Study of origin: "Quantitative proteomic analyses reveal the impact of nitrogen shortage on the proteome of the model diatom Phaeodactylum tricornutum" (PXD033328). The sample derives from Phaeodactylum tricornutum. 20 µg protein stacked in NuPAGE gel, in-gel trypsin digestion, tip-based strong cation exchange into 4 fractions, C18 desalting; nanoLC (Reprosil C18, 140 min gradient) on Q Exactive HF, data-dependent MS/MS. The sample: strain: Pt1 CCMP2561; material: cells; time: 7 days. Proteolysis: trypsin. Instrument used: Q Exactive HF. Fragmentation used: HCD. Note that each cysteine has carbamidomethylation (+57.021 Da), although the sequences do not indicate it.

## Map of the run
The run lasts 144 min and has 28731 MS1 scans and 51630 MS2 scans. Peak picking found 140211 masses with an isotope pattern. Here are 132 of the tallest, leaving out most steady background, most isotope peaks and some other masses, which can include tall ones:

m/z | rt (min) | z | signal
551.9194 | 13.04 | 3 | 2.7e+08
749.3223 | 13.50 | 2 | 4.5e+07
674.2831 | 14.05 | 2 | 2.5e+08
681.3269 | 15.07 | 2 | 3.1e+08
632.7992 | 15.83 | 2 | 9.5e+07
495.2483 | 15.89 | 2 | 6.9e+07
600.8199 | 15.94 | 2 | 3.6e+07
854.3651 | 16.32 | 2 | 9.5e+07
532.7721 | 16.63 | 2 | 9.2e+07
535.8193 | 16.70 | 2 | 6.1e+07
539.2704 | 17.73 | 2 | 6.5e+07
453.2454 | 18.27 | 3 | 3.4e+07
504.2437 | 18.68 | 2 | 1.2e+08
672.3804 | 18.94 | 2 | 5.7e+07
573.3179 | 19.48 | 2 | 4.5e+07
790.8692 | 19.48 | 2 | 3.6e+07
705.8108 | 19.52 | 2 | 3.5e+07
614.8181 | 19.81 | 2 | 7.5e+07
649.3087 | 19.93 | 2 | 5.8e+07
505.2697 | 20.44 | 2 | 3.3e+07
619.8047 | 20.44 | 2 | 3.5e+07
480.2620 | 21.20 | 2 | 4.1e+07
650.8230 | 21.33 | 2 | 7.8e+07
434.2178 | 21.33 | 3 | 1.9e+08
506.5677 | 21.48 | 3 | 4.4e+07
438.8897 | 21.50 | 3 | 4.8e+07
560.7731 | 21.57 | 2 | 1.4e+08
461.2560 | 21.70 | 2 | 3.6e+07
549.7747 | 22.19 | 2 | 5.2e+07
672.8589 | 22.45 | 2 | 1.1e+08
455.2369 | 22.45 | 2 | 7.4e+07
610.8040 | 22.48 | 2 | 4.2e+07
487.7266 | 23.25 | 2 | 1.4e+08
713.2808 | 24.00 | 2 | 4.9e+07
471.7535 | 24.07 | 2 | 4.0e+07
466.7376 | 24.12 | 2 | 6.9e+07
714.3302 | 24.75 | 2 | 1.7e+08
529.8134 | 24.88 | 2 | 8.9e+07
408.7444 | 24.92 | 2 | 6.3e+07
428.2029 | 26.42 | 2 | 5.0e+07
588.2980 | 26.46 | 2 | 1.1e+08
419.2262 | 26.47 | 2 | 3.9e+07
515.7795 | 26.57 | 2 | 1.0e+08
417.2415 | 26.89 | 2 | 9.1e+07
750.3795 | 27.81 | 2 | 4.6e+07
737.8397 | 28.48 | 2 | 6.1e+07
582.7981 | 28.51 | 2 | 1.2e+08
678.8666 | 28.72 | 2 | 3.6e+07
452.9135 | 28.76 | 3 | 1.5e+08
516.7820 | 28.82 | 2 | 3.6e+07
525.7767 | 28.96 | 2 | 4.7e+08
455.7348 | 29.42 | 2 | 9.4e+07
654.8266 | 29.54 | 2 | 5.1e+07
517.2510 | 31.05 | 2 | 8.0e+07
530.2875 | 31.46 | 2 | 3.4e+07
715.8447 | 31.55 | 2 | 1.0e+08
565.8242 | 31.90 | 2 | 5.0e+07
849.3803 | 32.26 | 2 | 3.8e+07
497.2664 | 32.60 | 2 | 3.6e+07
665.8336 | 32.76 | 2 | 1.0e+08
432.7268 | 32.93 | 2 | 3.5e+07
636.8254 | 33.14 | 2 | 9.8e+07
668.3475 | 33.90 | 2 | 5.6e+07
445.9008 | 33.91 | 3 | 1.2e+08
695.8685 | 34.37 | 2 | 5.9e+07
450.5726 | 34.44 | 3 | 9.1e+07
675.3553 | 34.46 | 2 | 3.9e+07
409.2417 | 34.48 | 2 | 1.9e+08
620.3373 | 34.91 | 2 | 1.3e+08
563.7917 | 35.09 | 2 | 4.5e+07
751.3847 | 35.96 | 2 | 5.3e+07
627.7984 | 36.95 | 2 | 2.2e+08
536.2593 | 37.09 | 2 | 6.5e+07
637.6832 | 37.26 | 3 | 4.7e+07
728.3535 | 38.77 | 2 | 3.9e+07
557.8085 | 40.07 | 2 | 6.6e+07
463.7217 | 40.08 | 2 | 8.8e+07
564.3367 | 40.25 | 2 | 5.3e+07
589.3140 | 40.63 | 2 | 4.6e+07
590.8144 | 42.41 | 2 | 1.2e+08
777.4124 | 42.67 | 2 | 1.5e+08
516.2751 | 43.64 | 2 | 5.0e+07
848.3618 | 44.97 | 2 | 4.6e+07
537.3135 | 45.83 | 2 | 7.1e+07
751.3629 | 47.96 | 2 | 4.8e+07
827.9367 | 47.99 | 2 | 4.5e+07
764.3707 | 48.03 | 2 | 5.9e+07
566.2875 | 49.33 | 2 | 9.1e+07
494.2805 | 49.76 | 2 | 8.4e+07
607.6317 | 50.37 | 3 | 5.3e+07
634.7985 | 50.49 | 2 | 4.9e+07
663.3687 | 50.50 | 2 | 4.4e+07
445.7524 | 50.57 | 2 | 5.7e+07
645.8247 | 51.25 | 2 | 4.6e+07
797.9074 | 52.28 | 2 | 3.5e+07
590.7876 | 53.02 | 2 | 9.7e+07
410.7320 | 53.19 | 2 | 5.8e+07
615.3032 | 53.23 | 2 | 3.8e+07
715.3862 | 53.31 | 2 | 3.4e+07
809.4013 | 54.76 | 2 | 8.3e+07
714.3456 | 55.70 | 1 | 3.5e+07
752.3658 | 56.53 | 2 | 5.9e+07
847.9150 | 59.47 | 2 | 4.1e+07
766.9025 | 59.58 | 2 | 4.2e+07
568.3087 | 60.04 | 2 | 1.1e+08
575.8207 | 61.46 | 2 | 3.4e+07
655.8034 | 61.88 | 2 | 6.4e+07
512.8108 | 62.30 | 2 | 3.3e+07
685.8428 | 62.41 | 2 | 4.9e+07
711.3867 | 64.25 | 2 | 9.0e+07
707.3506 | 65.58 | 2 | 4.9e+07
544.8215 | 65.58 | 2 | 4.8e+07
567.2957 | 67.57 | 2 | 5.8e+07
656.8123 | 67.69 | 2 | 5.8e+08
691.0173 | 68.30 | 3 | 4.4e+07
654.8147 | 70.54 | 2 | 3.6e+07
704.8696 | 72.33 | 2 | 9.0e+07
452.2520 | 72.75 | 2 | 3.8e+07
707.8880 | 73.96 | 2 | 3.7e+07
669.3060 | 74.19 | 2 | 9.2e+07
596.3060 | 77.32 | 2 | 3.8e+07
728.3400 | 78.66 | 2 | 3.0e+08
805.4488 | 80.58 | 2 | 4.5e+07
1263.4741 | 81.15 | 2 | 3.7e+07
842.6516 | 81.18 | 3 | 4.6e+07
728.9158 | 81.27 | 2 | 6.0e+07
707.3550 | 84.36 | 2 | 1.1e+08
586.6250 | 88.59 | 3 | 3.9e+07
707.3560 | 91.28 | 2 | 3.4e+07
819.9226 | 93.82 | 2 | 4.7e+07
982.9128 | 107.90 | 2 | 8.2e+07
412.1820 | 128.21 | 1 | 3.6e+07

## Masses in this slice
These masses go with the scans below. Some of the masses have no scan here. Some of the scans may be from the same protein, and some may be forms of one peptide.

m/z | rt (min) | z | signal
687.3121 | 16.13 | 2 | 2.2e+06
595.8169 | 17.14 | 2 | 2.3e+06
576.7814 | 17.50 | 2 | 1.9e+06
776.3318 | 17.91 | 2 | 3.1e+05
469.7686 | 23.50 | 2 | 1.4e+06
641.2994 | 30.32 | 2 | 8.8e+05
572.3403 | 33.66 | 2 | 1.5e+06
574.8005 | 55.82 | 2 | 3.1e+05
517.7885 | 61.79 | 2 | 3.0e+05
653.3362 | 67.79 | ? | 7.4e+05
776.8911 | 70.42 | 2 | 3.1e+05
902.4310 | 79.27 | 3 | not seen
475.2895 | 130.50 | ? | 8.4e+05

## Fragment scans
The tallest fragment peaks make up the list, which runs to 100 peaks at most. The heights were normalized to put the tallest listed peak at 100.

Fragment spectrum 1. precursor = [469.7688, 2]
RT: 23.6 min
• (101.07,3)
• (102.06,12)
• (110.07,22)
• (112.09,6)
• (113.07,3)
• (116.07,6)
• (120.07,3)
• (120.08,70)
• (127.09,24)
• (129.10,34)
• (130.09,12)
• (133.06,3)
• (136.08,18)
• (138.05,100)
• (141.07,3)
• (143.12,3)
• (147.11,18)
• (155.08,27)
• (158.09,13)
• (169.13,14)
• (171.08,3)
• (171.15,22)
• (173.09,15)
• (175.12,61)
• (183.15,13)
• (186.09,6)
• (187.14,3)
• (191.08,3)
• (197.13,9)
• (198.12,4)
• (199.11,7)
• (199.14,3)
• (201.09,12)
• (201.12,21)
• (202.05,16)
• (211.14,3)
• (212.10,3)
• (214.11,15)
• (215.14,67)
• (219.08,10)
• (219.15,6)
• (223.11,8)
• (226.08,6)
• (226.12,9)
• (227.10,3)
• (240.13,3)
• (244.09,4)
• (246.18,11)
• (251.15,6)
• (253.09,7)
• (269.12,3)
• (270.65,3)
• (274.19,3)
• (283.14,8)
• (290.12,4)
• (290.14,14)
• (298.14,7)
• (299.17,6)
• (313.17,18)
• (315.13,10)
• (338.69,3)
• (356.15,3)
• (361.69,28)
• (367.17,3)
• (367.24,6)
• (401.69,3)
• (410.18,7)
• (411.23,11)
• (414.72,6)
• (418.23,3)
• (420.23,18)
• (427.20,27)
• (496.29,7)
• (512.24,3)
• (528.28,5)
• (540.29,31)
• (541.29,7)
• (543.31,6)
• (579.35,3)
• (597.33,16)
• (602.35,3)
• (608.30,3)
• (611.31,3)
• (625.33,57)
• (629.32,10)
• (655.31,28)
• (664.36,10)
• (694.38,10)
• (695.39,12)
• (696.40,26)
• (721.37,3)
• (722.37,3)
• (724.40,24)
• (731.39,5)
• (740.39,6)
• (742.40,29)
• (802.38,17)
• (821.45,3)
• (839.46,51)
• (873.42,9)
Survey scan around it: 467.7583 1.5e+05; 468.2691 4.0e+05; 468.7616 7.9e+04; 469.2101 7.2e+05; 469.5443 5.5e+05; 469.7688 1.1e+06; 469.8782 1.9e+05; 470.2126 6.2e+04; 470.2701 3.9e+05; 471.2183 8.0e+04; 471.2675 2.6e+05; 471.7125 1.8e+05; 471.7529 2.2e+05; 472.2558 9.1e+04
Peak assignments:
215.14 y2
629.32 y5
742.40 y6
839.46 y7
420.23 y7²⁺
197.13 b2
724.40 b6
821.45 b7
411.23 b7²⁺
611.31 y5-H2O
169.13 a2
696.40 a6
102.06 imm E
112.09 imm R-NH3
Sequence: VPLREEPV
Match confidence: 95%
Source protein: Uncharacterized protein (PTTT1_LOCUS21336, A0A8J9X376)

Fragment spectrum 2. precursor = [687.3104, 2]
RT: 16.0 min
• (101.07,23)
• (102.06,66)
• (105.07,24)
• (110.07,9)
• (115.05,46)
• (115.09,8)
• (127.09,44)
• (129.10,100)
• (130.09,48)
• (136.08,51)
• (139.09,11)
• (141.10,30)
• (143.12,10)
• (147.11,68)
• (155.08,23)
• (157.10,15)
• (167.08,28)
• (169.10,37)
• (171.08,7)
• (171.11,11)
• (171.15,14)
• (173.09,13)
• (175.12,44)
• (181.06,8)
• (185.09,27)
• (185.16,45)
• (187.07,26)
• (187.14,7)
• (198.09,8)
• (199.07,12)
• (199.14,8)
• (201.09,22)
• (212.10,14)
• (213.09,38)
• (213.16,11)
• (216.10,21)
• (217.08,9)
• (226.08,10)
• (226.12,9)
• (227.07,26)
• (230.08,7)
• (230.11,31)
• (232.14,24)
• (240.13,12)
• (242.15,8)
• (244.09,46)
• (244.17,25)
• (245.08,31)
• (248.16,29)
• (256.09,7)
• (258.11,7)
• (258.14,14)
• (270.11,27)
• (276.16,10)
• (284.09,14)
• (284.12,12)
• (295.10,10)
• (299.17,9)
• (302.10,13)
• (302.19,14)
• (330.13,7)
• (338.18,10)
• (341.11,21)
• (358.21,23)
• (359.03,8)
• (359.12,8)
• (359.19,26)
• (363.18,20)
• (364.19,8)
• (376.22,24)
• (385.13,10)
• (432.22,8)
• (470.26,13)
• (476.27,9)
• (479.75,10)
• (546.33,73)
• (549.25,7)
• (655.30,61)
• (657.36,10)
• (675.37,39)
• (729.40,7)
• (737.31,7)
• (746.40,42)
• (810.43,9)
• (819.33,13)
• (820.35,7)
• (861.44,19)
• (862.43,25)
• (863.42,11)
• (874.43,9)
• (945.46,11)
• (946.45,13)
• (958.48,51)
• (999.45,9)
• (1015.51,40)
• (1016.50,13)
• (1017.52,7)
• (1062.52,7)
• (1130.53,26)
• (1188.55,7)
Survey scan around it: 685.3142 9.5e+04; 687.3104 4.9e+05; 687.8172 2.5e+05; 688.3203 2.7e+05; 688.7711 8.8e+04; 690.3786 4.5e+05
Peak assignments:
147.11 y1
248.16 y2
376.22 y3
546.33 y5
675.37 y6
746.40 y7
861.44 y8
958.48 y9
479.75 y9²⁺
1015.51 y10
1130.53 y11
115.05 b2
244.09 b3
359.12 b4
129.10 y1-H2O
130.09 y1-NH3
358.21 y3-H2O
359.19 y3-NH3
657.36 y6-H2O
226.08 b3-H2O
341.11 b4-H2O
216.10 a3
258.11 int AEG
270.11 int DGP
284.09 int GED-H2O
284.12 int PDA
299.17 int GLQ
302.10 int GED
385.13 int DGPD
101.07 imm Q
102.06 imm E
Sequence: GGEDGPDAEGLQTK
Match confidence: 99%
Source protein: Uncharacterized protein (PTTT1_LOCUS21336, A0A8J9X376)

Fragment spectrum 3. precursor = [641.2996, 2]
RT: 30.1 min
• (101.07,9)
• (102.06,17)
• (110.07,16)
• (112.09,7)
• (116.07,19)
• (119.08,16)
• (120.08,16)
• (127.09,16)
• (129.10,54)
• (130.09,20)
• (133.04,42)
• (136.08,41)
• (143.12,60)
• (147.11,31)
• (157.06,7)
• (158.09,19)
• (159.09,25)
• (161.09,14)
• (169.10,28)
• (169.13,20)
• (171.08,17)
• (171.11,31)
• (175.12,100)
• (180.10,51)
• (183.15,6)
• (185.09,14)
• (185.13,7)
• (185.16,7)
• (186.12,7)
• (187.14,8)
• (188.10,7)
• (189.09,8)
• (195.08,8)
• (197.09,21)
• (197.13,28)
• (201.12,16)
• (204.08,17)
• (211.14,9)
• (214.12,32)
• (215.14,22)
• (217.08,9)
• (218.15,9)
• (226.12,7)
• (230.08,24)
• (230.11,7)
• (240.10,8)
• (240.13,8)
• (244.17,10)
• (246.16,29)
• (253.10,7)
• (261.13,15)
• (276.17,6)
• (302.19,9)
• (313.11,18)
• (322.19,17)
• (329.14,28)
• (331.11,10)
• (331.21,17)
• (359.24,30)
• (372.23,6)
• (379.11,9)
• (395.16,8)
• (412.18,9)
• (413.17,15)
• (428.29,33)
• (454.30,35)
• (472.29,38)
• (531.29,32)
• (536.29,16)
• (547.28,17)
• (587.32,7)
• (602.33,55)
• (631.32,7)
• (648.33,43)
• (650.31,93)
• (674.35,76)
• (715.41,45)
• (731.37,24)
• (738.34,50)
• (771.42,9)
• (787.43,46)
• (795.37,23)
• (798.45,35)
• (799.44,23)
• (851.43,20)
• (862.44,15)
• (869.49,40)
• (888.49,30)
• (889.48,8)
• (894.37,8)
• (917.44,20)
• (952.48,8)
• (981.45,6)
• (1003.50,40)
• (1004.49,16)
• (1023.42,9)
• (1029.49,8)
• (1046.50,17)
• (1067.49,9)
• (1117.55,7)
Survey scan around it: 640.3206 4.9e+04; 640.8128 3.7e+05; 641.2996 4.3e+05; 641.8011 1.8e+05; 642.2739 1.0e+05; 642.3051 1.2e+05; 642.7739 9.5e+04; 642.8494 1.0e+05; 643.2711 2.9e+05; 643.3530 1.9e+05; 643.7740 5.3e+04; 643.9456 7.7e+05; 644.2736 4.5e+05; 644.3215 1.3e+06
Peak assignments:
175.12 y1
246.16 y2
359.24 y3
531.29 y5
602.33 y6
715.41 y7
862.44 y8
189.09 b2
158.09 y1-NH3
798.45 y8-CH4SO
869.49 y9-CH4SO
171.08 b2-H2O
331.11 b3-H2O
161.09 a2
112.09 imm R-NH3
133.04 imm C(cam)
Sequence: STCAM(+15.99)LAGDIAR
Match confidence: 99%
Source protein: glutamate synthase (ferredoxin) (PHATRDRAFT_56605, B7FPU3)

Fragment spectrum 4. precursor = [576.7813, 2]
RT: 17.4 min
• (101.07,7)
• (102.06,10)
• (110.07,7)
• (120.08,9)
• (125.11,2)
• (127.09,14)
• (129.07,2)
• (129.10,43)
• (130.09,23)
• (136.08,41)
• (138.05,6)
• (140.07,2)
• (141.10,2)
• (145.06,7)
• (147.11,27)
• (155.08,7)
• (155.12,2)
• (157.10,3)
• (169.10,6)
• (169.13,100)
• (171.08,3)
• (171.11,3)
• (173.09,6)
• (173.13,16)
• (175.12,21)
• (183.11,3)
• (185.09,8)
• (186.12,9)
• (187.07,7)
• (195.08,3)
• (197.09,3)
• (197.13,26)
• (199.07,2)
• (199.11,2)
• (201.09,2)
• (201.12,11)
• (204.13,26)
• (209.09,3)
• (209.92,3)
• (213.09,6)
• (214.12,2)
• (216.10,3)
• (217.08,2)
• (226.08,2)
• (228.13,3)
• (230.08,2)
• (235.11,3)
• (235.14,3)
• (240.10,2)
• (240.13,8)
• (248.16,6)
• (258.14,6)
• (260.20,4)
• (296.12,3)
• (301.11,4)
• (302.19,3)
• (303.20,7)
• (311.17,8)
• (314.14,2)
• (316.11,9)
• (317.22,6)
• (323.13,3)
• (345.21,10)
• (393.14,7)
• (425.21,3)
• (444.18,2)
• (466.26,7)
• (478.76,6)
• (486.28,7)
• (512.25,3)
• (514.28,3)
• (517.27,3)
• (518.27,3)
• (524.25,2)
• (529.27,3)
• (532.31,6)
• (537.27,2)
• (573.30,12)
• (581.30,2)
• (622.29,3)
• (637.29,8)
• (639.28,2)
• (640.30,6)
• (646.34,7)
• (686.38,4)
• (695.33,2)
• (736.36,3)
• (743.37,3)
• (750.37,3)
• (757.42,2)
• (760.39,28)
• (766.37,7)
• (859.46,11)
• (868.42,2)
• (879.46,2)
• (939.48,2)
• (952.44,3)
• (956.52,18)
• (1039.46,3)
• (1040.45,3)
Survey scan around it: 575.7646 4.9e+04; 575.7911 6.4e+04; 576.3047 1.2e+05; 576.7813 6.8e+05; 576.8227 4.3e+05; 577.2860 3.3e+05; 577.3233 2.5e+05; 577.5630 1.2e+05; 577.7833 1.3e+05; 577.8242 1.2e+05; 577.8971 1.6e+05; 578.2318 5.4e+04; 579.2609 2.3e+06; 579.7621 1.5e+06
Peak assignments:
147.11 y1
204.13 y2
303.20 y3
466.26 y4
581.30 y5
695.33 y6
766.37 y7
952.44 y9
1039.46 y10
201.12 b2
258.14 b3
129.10 y1-H2O
130.09 y1-NH3
186.12 y2-H2O
183.11 b2-H2O
240.13 b3-H2O
173.13 a2
301.11 int AND
393.14 int NDY
102.06 imm E
136.08 imm Y
1040.45 y10 13C
Sequence: LSGEANDYVGK
Match confidence: 99%
Source protein: glutamate synthase (ferredoxin) (PHATRDRAFT_56605, B7FPU3)

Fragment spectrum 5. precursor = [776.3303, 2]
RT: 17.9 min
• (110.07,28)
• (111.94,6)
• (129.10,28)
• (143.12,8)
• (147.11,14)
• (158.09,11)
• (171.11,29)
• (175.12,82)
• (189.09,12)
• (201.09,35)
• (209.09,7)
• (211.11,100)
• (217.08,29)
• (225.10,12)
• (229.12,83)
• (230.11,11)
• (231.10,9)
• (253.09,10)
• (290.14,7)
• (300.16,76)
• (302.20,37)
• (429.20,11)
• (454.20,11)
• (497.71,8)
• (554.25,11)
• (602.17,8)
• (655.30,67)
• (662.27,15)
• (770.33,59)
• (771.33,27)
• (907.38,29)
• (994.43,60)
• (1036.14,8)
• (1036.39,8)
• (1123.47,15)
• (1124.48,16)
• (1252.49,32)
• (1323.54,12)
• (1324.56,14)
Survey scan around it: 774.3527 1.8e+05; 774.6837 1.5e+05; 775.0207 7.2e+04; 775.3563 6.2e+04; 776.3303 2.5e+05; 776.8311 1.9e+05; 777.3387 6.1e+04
Peak assignments:
175.12 y1
290.14 y2
554.25 y4
655.30 y5
770.33 y6
907.38 y7
454.20 y7²⁺
994.43 y8
497.71 y8²⁺
1123.47 y9
1252.49 y10
1323.54 y11
662.27 y11²⁺
229.12 b2
300.16 b3
429.20 b4
158.09 y1-NH3
211.11 b2-H2O
143.12 int VA-CO
171.11 int VA
189.09 int ES-CO
201.09 int AE
217.08 int ES
225.10 int SH
253.09 int HD
110.07 imm H
1124.48 y9 13C
Sequence: (+42.01)-SVAEESHDTTYDR
Match confidence: 99%
Source protein: Uncharacterized protein (PTTT1_LOCUS29683, A0A8J9X568)

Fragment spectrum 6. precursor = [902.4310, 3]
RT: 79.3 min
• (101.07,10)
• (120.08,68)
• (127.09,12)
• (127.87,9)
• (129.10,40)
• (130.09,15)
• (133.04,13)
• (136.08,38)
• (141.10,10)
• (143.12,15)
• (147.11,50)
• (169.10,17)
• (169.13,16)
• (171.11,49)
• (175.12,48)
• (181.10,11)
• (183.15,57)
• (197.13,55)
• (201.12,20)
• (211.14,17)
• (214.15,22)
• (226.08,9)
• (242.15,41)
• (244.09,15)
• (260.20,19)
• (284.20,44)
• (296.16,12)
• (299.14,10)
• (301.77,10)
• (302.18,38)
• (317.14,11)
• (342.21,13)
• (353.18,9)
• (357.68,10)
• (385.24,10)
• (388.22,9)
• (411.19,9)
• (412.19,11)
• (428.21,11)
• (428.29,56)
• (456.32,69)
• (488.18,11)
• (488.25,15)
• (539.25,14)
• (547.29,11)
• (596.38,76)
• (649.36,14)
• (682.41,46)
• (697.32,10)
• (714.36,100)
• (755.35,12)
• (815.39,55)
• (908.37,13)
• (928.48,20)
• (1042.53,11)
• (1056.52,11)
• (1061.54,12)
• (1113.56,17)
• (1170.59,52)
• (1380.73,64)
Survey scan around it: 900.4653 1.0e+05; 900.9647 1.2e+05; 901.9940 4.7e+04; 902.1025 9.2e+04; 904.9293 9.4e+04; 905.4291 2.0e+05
Peak assignments:
175.12 y1
488.25 y4
714.36 y6
357.68 y6²⁺
815.39 y7
928.48 y8
1113.56 y10
1170.59 y11
1380.73 y13
697.32 y6-NH3
169.10 b2-H2O
244.09 int DGA
317.14 int SASA
488.18 int PDGAM(+15.99)
101.07 imm Q
120.08 imm F
133.04 imm C(cam)
Sequence: VSASAPDGAM(+15.99)CFLPIGGQLTPEQGQR selected as M+2
Match confidence: 90%
Source protein: glutamate synthase (ferredoxin) (PHATRDRAFT_56605, B7FPU3)

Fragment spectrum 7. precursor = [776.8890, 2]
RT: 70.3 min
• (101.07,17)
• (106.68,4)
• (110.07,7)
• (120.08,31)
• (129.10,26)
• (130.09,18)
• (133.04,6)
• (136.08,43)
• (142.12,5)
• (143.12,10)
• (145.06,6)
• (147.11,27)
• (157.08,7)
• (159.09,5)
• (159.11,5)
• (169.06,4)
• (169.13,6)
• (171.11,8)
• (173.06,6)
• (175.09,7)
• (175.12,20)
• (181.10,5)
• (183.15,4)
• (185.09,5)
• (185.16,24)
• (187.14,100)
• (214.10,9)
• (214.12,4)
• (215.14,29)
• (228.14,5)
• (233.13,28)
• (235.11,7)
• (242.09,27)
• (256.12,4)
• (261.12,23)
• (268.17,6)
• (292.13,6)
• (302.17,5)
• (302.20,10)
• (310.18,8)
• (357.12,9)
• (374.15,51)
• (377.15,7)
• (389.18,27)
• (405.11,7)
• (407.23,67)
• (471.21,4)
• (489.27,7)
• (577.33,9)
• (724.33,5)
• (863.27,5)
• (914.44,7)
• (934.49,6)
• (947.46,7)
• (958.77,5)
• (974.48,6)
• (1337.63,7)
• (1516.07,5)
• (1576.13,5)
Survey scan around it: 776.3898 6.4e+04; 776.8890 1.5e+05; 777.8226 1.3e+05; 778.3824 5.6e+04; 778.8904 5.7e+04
Peak assignments:
147.11 y1
310.18 y2
407.23 y3
577.33 y5
934.49 y8
215.14 b2
129.10 y1-H2O
130.09 y1-NH3
187.14 a2
268.17 int GIP
405.11 int CED
133.04 imm C(cam)
136.08 imm Y
Sequence: TLGSVCEDLGIPYK selected as M+1
Match confidence: 90%
Source protein: Branched-chain amino acid aminotransferase (PHATRDRAFT_50806, B7FUI1)

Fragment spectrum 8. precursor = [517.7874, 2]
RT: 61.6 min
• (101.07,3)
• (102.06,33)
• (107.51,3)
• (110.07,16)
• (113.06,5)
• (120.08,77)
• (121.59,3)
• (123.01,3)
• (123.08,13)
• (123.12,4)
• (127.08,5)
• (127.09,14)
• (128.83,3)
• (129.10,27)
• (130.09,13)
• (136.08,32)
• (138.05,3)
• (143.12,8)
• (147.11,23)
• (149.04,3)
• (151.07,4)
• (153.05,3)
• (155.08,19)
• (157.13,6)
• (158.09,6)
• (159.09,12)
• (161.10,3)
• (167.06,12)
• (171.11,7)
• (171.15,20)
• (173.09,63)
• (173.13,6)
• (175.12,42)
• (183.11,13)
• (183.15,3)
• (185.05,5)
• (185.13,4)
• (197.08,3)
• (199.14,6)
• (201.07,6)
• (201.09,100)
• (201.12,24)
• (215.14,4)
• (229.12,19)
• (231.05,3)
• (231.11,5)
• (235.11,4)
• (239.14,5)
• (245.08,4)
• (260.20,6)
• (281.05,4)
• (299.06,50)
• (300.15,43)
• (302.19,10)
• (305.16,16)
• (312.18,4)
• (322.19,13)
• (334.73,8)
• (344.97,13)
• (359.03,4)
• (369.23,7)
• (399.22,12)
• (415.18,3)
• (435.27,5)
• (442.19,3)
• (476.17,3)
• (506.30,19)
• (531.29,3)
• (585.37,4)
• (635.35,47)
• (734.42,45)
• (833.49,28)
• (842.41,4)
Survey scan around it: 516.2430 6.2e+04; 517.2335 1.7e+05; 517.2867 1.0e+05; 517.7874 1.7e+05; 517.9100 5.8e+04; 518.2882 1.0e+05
Peak assignments:
175.12 y1
322.19 y2
435.27 y3
506.30 y4
635.35 y5
734.42 y6
833.49 y7
201.09 b2
300.15 b3
399.22 b4
158.09 y1-NH3
305.16 y2-NH3
173.09 a2
157.13 int AI-CO
171.15 int VV-CO
185.13 int AI
199.14 int VV
201.12 int EV-CO
229.12 int EV
102.06 imm E
120.08 imm F
Sequence: AEVVEAIFR selected as M+1
Match confidence: 99%
Source protein: Branched-chain amino acid aminotransferase (PHATRDRAFT_50806, B7FUI1)

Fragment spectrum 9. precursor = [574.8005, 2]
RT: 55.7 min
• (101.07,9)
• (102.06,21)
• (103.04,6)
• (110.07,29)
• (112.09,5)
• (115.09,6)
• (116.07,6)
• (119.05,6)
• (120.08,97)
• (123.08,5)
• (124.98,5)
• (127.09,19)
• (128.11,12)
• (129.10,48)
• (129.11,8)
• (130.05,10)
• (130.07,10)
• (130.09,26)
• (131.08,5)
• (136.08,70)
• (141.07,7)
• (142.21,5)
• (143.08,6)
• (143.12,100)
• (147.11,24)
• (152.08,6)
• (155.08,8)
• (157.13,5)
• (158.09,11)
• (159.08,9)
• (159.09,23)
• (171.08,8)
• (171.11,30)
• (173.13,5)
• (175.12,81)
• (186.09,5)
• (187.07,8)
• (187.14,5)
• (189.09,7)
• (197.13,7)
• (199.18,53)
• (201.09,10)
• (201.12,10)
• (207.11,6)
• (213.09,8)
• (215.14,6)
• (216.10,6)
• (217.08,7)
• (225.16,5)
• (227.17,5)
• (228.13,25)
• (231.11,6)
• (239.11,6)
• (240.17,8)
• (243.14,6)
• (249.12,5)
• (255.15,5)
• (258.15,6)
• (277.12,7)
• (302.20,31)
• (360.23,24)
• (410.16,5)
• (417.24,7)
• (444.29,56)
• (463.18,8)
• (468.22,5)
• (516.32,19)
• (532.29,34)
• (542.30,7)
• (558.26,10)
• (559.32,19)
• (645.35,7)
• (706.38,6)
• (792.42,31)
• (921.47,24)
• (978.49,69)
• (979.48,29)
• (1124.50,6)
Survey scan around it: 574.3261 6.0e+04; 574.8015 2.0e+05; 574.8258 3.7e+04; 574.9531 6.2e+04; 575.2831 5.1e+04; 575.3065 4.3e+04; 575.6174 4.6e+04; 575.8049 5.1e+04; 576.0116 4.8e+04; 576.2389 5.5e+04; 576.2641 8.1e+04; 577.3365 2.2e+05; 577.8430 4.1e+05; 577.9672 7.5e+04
Peak assignments:
175.12 y1
417.24 y3
516.32 y4
645.35 y5
792.42 y6
921.47 y7
978.49 y8
171.11 b2
228.13 b3
158.09 y1-NH3
143.12 a2
463.18 int GEFE
102.06 imm E
112.09 imm R-NH3
120.08 imm F
129.11 imm R
Sequence: AVGEFEVLER
Match confidence: 99%
Source protein: VPS37 C-terminal domain-containing protein (PTTT1_LOCUS28882, A0A8J9X806)

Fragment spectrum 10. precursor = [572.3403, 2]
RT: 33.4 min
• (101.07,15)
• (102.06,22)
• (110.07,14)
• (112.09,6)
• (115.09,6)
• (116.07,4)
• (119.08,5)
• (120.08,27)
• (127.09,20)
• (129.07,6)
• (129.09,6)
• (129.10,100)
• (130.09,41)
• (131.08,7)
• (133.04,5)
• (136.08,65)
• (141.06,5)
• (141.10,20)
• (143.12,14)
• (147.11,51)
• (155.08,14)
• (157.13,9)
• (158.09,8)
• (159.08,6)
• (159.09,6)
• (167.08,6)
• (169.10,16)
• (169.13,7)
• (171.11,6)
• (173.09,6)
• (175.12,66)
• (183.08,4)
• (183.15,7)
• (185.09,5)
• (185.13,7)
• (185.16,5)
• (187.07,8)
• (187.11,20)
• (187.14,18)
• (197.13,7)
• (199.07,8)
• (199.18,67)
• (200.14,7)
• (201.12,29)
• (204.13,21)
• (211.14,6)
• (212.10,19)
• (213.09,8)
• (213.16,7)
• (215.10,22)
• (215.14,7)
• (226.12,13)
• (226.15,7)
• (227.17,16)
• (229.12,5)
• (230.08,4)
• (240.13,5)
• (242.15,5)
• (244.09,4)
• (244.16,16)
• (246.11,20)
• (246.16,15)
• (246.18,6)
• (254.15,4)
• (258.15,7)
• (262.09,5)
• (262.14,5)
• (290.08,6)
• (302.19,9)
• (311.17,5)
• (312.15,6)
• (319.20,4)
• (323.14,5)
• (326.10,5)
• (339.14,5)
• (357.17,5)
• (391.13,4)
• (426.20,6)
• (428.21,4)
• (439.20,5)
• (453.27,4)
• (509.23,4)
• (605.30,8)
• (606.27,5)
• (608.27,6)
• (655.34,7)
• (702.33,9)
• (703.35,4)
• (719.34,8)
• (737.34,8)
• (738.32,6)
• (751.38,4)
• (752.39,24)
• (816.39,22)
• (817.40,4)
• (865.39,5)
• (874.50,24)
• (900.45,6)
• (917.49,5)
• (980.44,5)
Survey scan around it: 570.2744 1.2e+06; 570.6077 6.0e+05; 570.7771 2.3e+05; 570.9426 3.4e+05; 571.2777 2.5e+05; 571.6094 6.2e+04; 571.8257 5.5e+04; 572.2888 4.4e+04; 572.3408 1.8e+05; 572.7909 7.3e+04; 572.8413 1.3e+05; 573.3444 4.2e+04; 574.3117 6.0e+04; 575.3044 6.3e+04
Peak assignments: nothing assigned
Sequence: no peptide assigned

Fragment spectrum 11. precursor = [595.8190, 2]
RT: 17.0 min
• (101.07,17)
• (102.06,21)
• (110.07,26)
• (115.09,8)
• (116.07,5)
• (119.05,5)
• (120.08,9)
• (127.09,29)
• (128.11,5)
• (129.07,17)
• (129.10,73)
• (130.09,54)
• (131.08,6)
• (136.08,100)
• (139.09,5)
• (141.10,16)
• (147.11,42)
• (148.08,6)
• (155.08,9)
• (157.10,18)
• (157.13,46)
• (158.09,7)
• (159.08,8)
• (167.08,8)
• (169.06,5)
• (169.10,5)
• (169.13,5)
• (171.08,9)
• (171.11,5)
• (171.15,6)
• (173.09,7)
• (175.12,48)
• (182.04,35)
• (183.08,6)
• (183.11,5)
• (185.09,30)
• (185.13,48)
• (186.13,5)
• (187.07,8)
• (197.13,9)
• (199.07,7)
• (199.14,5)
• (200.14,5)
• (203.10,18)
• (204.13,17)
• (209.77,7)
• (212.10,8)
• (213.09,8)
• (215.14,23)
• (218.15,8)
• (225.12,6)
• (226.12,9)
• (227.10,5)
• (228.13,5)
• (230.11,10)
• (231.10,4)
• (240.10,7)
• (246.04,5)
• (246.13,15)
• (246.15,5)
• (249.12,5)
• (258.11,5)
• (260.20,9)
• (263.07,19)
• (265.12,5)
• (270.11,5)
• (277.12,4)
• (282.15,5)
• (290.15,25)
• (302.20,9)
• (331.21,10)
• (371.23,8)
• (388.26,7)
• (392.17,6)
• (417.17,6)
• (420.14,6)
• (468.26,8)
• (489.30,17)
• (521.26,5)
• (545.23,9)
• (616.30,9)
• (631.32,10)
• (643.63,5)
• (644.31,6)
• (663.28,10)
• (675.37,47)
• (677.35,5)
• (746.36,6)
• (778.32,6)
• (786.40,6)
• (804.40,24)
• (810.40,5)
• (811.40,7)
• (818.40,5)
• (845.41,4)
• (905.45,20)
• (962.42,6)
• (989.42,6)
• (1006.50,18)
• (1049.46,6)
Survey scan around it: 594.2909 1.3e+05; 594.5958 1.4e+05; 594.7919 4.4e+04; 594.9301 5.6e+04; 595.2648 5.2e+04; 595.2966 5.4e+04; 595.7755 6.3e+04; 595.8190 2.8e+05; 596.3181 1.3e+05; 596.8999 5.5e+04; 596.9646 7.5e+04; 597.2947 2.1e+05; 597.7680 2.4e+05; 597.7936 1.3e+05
Peak assignments:
147.11 y1
260.20 y2
388.26 y3
489.30 y4
675.37 y6
804.40 y7
905.45 y8
1006.50 y9
185.13 b2
129.10 y1-H2O
130.09 y1-NH3
371.23 y3-NH3
786.40 y7-H2O
157.13 a2
101.07 imm Q
102.06 imm E
Sequence: LATTEGETQLK
Match confidence: 99%
Source protein: glutamate synthase (ferredoxin) (PHATRDRAFT_56605, B7FPU3)

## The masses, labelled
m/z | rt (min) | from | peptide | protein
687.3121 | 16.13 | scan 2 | GGEDGPDAEGLQTK | Uncharacterized protein (A0A8J9X376)
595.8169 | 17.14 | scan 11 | LATTEGETQLK | glutamate synthase (ferredoxin) (B7FPU3)
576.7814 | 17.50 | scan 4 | LSGEANDYVGK | glutamate synthase (ferredoxin) (B7FPU3)
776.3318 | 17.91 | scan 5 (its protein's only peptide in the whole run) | (+42.01)-SVAEESHDTTYDR | Uncharacterized protein (A0A8J9X568) (rests on one peptide)
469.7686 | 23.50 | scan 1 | VPLREEPV | Uncharacterized protein (A0A8J9X376)
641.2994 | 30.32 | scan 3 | STCAM(+15.99)LAGDIAR | glutamate synthase (ferredoxin) (B7FPU3)
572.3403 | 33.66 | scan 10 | no label | -
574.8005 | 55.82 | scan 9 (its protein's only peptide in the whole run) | AVGEFEVLER | VPS37 C-terminal domain-containing protein (A0A8J9X806) (rests on one peptide)
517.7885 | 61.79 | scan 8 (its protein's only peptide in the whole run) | AEVVEAIFR selected as M+1 | Branched-chain amino acid aminotransferase (B7FUI1) (rests on one peptide)
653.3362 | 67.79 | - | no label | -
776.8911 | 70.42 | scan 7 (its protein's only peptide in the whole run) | TLGSVCEDLGIPYK selected as M+1 | Branched-chain amino acid aminotransferase (B7FUI1) (rests on one peptide)
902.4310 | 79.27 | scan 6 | VSASAPDGAM(+15.99)CFLPIGGQLTPEQGQR selected as M+2 | glutamate synthase (ferredoxin) (B7FPU3)
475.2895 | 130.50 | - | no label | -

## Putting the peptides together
- Scans 1 and 2: 2 peptides of Uncharacterized protein (PTTT1_LOCUS21336, A0A8J9X376). These scans cover residues 133-146 and 199-206 of its 206 residues.
- Scans 3, 4, 6 and 11: 4 peptides of glutamate synthase (ferredoxin) (PHATRDRAFT_56605, B7FPU3). These scans cover residues 1431-1442, 1477-1487, 1604-1614 and 1669-1694 of its 1697 residues.
- Scans 7 and 8: 2 peptides of Branched-chain amino acid aminotransferase (PHATRDRAFT_50806, B7FUI1). These scans cover residues 182-195 and 355-363 of its 588 residues.